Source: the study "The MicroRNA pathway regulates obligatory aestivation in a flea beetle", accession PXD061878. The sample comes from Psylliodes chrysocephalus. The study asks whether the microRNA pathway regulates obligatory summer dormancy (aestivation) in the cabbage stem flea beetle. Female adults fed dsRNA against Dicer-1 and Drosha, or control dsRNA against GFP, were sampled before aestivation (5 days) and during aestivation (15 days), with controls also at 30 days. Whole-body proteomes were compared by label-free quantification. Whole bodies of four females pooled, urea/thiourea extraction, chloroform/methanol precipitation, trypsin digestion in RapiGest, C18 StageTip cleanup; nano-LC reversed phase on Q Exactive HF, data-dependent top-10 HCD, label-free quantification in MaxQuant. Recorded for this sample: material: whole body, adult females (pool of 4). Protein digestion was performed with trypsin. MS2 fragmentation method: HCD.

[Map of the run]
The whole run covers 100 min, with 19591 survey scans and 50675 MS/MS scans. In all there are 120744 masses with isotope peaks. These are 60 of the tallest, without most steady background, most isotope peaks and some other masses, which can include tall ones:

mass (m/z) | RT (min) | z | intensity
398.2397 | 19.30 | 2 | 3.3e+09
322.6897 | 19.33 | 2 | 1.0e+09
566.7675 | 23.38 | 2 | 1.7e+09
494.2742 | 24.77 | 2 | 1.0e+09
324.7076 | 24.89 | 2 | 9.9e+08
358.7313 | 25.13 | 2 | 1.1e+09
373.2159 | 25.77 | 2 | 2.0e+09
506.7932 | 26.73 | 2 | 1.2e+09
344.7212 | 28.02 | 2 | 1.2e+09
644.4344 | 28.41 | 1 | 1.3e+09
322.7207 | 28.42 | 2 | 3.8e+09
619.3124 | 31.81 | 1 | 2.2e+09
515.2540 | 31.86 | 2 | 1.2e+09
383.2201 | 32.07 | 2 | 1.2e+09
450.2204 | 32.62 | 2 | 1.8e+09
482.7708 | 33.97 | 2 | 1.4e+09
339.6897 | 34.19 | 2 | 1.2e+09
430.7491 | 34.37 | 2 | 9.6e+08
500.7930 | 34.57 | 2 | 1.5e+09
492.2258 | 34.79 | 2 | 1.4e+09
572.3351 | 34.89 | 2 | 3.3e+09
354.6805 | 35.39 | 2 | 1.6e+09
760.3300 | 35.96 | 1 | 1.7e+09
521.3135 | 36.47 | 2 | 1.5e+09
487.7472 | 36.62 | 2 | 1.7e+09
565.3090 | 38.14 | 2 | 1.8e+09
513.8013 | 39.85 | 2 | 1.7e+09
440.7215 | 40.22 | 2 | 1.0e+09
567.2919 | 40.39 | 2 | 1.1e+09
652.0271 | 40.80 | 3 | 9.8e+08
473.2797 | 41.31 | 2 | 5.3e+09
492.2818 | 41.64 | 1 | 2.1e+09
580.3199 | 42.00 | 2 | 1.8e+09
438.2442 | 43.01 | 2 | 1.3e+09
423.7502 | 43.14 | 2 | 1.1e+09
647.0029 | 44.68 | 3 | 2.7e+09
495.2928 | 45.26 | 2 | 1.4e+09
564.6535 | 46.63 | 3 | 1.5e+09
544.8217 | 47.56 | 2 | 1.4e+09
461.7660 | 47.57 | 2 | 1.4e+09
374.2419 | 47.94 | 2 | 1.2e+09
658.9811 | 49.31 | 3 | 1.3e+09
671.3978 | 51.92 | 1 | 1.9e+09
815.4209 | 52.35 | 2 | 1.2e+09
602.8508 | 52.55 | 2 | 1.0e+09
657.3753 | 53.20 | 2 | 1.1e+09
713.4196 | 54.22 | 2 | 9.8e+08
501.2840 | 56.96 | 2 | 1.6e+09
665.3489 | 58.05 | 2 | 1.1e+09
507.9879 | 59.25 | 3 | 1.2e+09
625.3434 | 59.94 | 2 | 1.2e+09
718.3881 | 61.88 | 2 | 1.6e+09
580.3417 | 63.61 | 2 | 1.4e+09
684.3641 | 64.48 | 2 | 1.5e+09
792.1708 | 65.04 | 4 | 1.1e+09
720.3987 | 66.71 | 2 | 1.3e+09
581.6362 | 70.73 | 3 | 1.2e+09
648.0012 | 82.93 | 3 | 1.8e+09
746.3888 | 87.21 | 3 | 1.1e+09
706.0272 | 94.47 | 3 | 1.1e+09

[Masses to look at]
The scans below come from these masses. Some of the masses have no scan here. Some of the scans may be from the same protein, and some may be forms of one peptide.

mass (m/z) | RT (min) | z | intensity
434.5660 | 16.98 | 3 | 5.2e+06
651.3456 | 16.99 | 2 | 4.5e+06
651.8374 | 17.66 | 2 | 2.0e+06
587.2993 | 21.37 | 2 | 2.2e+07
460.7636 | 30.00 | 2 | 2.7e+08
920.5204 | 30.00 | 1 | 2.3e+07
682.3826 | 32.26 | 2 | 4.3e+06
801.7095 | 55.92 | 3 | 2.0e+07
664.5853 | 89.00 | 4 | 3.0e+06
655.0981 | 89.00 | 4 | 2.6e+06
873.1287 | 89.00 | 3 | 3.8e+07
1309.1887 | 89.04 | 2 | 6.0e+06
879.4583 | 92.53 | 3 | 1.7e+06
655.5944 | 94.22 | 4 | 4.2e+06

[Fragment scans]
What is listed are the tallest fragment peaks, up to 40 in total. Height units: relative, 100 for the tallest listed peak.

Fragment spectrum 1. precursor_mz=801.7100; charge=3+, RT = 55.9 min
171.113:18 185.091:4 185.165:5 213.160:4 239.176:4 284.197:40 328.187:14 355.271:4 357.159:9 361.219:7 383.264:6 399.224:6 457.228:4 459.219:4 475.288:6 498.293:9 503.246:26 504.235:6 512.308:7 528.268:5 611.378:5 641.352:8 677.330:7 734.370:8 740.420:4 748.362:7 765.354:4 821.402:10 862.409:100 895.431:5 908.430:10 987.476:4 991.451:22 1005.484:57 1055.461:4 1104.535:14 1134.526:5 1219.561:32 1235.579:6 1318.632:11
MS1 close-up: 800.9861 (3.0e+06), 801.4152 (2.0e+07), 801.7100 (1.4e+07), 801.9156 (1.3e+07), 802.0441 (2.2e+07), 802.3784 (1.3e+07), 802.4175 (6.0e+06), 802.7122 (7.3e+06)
Assignment: VSSGQFAAFC(cam)LTEPSSGSDAGSIK, 99%
Protein: Very long-chain specific acyl-CoA dehydrogenase, mitochondrial (PSYICH_LOCUS4411, A0A9P0CMP5)
Assigned peaks:
b5: 459.219
y5: 475.288
y11++: 503.246
b7: 677.330
y8: 734.370
b8: 748.362
y9: 821.402
b9: 895.431
y10: 908.430
y11-H2O: 987.476
y11: 1005.484
b10: 1055.461
y12: 1134.526
y13: 1235.579
Further peaks fit a co-eluting peptide: AVLVDLEPGTMDSVR/2 at m/z 801.41, with b2 171.113, b3 284.197, y3 361.219, b4 383.264, b5 498.293, b6 611.378, b7 740.420, y7 765.354, y8 862.409, y9 991.451, y10 1104.535, y11 1219.561, y12 1318.632

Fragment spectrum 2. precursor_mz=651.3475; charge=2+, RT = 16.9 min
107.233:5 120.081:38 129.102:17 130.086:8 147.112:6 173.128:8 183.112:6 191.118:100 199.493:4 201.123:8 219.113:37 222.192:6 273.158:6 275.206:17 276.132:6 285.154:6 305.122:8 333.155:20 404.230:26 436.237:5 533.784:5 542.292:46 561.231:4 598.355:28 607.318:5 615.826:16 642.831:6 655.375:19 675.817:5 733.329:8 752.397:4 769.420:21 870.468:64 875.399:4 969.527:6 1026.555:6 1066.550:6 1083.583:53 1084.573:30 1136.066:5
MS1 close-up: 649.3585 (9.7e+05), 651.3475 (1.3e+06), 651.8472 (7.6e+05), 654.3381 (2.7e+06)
Assignment: AFGGVTNGPPEKK, 99%
Protein: Very long-chain specific acyl-CoA dehydrogenase, mitochondrial (PSYICH_LOCUS4411, A0A9P0CMP5)
Assigned peaks:
Imm-F: 120.081
y1-H2O: 129.102
y1-NH3: 130.086
y1: 147.112
int. VT-CO: 173.128
int. VT-H2O: 183.112
a2: 191.118
int. VT: 201.123
b2: 219.113
y2: 275.206
b3: 276.132
b4: 333.155
y11-NH3++: 533.784
y11++: 542.292
y5: 598.355
y12-NH3++: 607.318
y12++: 615.826
prec-NH3++: 642.831
y6: 655.375
y7-NH3: 752.397
y7: 769.420
y8: 870.468
y9: 969.527
y10: 1026.555
y11-NH3: 1066.550
y11: 1083.583

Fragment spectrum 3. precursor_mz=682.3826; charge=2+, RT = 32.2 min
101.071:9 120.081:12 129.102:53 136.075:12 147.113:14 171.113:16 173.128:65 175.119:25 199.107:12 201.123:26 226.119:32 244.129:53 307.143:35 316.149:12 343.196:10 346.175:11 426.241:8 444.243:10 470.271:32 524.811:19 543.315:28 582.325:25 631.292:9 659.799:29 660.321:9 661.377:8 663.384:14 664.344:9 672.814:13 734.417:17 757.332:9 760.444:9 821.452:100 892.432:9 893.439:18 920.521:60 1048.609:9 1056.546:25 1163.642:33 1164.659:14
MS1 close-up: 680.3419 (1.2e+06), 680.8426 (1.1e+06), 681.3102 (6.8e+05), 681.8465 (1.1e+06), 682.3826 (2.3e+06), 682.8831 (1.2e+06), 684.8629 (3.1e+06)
Assignment: TVDKVSAFIVER, 99%
Protein: Very long-chain specific acyl-CoA dehydrogenase, mitochondrial (PSYICH_LOCUS4411, A0A9P0CMP5)
Assigned peaks:
Imm-F: 120.081
a2: 173.128
y1: 175.119
b2: 201.123
int. DK: 244.129
b3: 316.149
int. VDK: 343.196
b4: 444.243
y9++: 524.811
b5: 543.315
y10++: 582.325
y5: 663.384
y6: 734.417
y7: 821.452
y8: 920.521
y9: 1048.609
y10: 1163.642

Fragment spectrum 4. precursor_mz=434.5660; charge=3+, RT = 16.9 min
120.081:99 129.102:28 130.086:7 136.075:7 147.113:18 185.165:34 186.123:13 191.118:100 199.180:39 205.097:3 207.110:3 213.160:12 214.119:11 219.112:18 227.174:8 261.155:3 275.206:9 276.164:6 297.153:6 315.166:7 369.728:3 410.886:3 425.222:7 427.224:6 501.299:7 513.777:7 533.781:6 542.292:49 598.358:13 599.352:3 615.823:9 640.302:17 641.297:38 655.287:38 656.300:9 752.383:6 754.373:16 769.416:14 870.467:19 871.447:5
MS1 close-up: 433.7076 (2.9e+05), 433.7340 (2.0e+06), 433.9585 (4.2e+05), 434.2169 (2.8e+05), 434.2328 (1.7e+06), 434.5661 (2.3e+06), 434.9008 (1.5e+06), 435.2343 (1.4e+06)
Same neutral mass as scan 2, in a different charge state and at about the same time. Shared peaks include scan 2's b2, y1, y2, y5, y7, y8, y11++ and y12++.
Assignment: AFGGVTNGPPEKK, 99%
Protein: Very long-chain specific acyl-CoA dehydrogenase, mitochondrial (PSYICH_LOCUS4411, A0A9P0CMP5)
Assigned peaks:
Imm-F: 120.081
y1-H2O: 129.102
y1-NH3: 130.086
y1: 147.113
a2: 191.118
int. FG: 205.097
int. GGV: 214.119
b2: 219.112
y2: 275.206
int. VTN-H2O: 297.153
int. VTN: 315.166
y12+++: 410.886
y8-NH3++: 427.224
y4: 501.299
y10++: 513.777
y11-NH3++: 533.781
y11++: 542.292
y5: 598.358
y12++: 615.823
y7-NH3: 752.383
y7: 769.416
y8: 870.467

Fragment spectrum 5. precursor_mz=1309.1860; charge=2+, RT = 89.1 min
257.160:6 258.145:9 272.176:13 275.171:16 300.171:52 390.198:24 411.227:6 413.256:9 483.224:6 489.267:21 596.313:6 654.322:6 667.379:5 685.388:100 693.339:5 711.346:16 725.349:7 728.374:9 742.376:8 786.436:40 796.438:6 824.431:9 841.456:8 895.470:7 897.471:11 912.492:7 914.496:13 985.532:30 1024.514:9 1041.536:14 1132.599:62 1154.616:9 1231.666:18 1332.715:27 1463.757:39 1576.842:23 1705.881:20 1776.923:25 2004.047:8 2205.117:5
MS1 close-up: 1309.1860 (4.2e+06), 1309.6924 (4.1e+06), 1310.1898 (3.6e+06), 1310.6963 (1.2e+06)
Assignment: IWISNGGLAEIMTVFAQTPVVDQK, 99%
Protein: Very long-chain specific acyl-CoA dehydrogenase, mitochondrial (PSYICH_LOCUS4411, A0A9P0CMP5)
Assigned peaks:
y2-H2O: 257.160
y2-NH3: 258.145
a2: 272.176
y2: 275.171
b2: 300.171
y3: 390.198
int. PVVD: 411.227
b3: 413.256
y4: 489.267
b5-H2O: 596.313
b6-NH3: 654.322
y6-H2O: 667.379
y6: 685.388
b7-NH3: 711.346
b7: 728.374
y7: 786.436
b8-NH3: 824.431
b8: 841.456
b9-NH3: 895.470
y8-NH3: 897.471
b9: 912.492
y8: 914.496
y9: 985.532
b10-NH3: 1024.514
b10: 1041.536
y10: 1132.599
b11: 1154.616
y11: 1231.666
y12: 1332.715
y13: 1463.757
y14: 1576.842
y15: 1705.881
y16: 1776.923
y19: 2004.047
y21: 2205.117

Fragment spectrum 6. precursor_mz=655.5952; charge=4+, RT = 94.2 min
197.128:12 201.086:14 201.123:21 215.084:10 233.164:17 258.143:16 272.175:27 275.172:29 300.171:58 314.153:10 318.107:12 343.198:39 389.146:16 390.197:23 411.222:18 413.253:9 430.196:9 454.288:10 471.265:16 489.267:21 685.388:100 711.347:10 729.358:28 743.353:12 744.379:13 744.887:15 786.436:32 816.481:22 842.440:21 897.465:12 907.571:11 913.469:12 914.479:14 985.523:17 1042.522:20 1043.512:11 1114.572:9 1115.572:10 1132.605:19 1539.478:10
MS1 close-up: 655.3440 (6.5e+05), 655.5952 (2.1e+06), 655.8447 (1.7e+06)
Assignment: IWISN(deam)GGLAEIMTVFAQTPVVDQK selected as M+1, 90%
Protein: Very long-chain specific acyl-CoA dehydrogenase, mitochondrial (PSYICH_LOCUS4411, A0A9P0CMP5)
Assigned peaks:
int. PV: 197.128
int. AE: 201.086
int. IS: 201.123
y2-NH3: 258.143
a2: 272.175
y2: 275.172
b2: 300.171
y6++: 343.198
y3: 390.197
int. PVVD: 411.222
b3: 413.253
y4: 489.267
y6: 685.388
b7-H2O: 711.347
b7: 729.358
y7: 786.436
b8: 842.440
y8-NH3: 897.465
b9: 913.469
b9 iso1: 914.479
y9: 985.523
b10: 1042.522
y10-NH3: 1115.572
y10: 1132.605

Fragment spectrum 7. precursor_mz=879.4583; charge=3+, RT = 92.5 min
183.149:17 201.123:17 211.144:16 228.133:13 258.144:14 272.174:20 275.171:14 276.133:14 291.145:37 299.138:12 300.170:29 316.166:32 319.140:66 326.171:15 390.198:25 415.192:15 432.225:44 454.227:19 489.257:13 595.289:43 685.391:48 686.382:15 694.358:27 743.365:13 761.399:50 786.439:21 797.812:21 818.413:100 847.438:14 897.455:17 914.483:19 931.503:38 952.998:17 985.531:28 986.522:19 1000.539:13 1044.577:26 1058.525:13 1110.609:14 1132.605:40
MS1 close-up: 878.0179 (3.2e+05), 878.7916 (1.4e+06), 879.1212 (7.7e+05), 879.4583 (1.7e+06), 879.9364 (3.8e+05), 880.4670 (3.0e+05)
Assignment: IWISN(deam)GGLAEIM(ox)TVFAQTPVVDQK selected as M+2, 85% or something else, 15%
Protein: Very long-chain specific acyl-CoA dehydrogenase, mitochondrial (PSYICH_LOCUS4411, A0A9P0CMP5)
Assigned peaks:
int. GGL: 228.133
y2-NH3: 258.144
a2: 272.174
y2: 275.171
b2: 300.170
y3: 390.198
y4: 489.257
y6: 685.391
y7: 786.439
y8-NH3: 897.455
y8: 914.483
y9: 985.531
y10: 1132.605

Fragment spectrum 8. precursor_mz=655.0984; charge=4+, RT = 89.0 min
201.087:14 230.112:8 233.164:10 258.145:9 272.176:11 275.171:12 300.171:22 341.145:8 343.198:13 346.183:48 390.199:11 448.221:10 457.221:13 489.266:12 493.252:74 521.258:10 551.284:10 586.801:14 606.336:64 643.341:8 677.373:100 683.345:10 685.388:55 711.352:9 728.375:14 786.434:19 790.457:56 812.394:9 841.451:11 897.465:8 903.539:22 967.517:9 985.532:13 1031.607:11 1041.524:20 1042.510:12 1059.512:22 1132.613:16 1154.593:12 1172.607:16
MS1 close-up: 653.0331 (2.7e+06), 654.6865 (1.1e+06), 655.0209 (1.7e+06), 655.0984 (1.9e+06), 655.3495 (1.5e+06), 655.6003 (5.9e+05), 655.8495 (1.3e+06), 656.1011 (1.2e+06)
The same neutral mass as scan 5, at another charge and at about the same time. The peaks in common include scan 5's b8, y2, y3, y4, y6, y7, y9 and y10.
Assignment: IWISNGGLAEIMTVFAQTPVVDQK, 90%
Protein: Very long-chain specific acyl-CoA dehydrogenase, mitochondrial (PSYICH_LOCUS4411, A0A9P0CMP5)
Assigned peaks:
y2-NH3: 258.145
a2: 272.176
y2: 275.171
b2: 300.171
y6++: 343.198
y3: 390.199
int. FAQT: 448.221
y4: 489.266
y6: 685.388
b7-NH3: 711.352
b7: 728.375
y7: 786.434
b8: 841.451
y8-NH3: 897.465
y9-H2O: 967.517
y9: 985.532
y10: 1132.613

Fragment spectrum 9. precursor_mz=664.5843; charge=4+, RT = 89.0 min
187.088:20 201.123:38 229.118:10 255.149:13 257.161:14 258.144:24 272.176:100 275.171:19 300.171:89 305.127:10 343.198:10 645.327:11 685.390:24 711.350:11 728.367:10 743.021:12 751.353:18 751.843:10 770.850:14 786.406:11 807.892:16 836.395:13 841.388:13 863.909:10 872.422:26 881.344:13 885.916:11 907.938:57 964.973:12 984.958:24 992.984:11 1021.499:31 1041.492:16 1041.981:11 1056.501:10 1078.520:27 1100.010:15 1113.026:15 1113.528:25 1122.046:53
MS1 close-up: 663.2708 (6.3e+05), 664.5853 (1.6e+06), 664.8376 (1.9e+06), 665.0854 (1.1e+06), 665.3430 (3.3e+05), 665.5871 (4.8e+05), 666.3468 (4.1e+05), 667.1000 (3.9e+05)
Assignment: no peptide assigned

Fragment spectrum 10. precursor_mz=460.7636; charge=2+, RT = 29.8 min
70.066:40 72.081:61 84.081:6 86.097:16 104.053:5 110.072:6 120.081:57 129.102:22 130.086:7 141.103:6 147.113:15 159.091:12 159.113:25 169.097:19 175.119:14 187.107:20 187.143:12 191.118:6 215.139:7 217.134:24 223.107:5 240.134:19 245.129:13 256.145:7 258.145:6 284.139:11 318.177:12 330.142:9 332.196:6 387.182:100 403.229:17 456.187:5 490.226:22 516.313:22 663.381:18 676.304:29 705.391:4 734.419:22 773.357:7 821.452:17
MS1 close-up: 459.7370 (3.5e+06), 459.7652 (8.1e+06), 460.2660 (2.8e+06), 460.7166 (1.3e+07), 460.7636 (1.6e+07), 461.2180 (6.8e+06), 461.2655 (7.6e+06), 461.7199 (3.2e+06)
Relative to scan 3, the neutral mass is about 443.24 Da lighter. Recurring here: scan 3's y1, y5, y6 and y7.
Assignment: VSAFIVER, 99%
Protein: Very long-chain specific acyl-CoA dehydrogenase, mitochondrial (PSYICH_LOCUS4411, A0A9P0CMP5)
Assigned peaks:
Imm-V: 72.081
Imm-L/I: 86.097
Imm-F: 120.081
a2: 159.113
b2-H2O: 169.097
y1: 175.119
b2: 187.107
b3-H2O: 240.134
b3: 258.145
y5++: 332.196
y3: 403.229
y4: 516.313
y5: 663.381
y6: 734.419
y7: 821.452

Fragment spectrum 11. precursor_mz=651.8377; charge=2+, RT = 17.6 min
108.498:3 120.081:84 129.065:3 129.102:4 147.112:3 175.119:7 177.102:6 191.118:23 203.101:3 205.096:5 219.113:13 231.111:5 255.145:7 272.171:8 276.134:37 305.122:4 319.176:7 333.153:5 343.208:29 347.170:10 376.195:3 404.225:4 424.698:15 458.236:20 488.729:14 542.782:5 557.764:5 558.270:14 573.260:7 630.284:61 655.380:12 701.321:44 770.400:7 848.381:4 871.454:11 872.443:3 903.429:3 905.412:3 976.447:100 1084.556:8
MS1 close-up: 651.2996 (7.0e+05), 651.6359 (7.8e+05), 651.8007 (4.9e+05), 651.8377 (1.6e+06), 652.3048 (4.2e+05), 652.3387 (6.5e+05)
Relative to scan 2, this peptide measures about 0.98 Da heavier. Recurring here: that scan's b2, b3, b4, y1 and y6. Shifted by that mass, divided by the ion's charge: that scan's y7 to 770.400, y8 to 871.454, y11 to 1084.556, y11++ to 542.782.
Assignment: AFGGVTN(deam)GPPEKK, 99%
Protein: Very long-chain specific acyl-CoA dehydrogenase, mitochondrial (PSYICH_LOCUS4411, A0A9P0CMP5)
Assigned peaks:
Imm-F: 120.081
y1-H2O: 129.102
y1: 147.112
int. FG-CO: 177.102
a2: 191.118
int. FG: 205.096
b2: 219.113
b3: 276.134
b4: 333.153
y11++: 542.782
b7-H2O: 630.284
y6: 655.380
y7: 770.400
y8: 871.454
y11: 1084.556

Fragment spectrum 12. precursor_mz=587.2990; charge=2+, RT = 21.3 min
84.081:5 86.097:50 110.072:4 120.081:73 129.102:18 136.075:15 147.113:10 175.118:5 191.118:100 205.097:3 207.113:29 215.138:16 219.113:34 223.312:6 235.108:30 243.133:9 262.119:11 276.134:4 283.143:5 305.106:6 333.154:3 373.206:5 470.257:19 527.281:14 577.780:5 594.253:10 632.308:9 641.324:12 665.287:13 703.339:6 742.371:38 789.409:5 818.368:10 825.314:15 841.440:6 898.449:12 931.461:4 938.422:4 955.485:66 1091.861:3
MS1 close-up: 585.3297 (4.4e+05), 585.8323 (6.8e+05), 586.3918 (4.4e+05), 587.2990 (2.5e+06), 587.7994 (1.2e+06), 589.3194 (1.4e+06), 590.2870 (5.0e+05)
Compared with scan 4, this peptide measures about 128.09 Da lighter. Recurring here: scan 4's b2 and y1. Shifted by that mass: that scan's y4 to 373.206 (y3 here), y5 to 470.257 (y4 here), y7 to 641.324 (y6 here), y8 to 742.371 (y7 here).
Assignment: AFGGVTNGPPEK, 99%
Protein: Very long-chain specific acyl-CoA dehydrogenase, mitochondrial (PSYICH_LOCUS4411, A0A9P0CMP5)
Assigned peaks:
Imm-K-NH3: 84.081
Imm-F: 120.081
y1-H2O: 129.102
y1: 147.113
a2: 191.118
int. FG: 205.097
b2: 219.113
int. FGG: 262.119
b3: 276.134
b4: 333.154
y3: 373.206
y4: 470.257
y5: 527.281
y6: 641.324
y7: 742.371
y8: 841.440
b10: 898.449
y10: 955.485

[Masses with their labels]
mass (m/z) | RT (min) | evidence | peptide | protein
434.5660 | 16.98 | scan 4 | AFGGVTNGPPEKK | Very long-chain specific acyl-CoA dehydrogenase, mitochondrial (A0A9P0CMP5)
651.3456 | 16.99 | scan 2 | AFGGVTNGPPEKK | Very long-chain specific acyl-CoA dehydrogenase, mitochondrial (A0A9P0CMP5)
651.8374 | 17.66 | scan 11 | AFGGVTN(deam)GPPEKK | Very long-chain specific acyl-CoA dehydrogenase, mitochondrial (A0A9P0CMP5)
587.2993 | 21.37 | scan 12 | AFGGVTNGPPEK | Very long-chain specific acyl-CoA dehydrogenase, mitochondrial (A0A9P0CMP5)
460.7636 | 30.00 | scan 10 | VSAFIVER | Very long-chain specific acyl-CoA dehydrogenase, mitochondrial (A0A9P0CMP5)
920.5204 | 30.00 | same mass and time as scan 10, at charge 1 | VSAFIVER | Very long-chain specific acyl-CoA dehydrogenase, mitochondrial (A0A9P0CMP5)
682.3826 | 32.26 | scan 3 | TVDKVSAFIVER | Very long-chain specific acyl-CoA dehydrogenase, mitochondrial (A0A9P0CMP5)
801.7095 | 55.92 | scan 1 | VSSGQFAAFC(cam)LTEPSSGSDAGSIK | Very long-chain specific acyl-CoA dehydrogenase, mitochondrial (A0A9P0CMP5)
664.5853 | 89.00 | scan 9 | not assigned | -
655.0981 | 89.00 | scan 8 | IWISNGGLAEIMTVFAQTPVVDQK | Very long-chain specific acyl-CoA dehydrogenase, mitochondrial (A0A9P0CMP5)
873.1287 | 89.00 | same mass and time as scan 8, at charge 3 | IWISNGGLAEIMTVFAQTPVVDQK | Very long-chain specific acyl-CoA dehydrogenase, mitochondrial (A0A9P0CMP5)
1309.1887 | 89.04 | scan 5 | IWISNGGLAEIMTVFAQTPVVDQK | Very long-chain specific acyl-CoA dehydrogenase, mitochondrial (A0A9P0CMP5)
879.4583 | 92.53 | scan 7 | IWISN(deam)GGLAEIM(ox)TVFAQTPVVDQK selected as M+2 | Very long-chain specific acyl-CoA dehydrogenase, mitochondrial (A0A9P0CMP5)
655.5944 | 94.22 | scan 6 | IWISN(deam)GGLAEIMTVFAQTPVVDQK selected as M+1 | Very long-chain specific acyl-CoA dehydrogenase, mitochondrial (A0A9P0CMP5)

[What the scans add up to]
- Scans 1, 2, 3, 4, 5, 6, 7, 8, 10, 11 and 12: 6 peptides of Very long-chain specific acyl-CoA dehydrogenase, mitochondrial (PSYICH_LOCUS4411, A0A9P0CMP5). These scans cover residues 182-205, 224-247 and 251-275 of its 630 residues.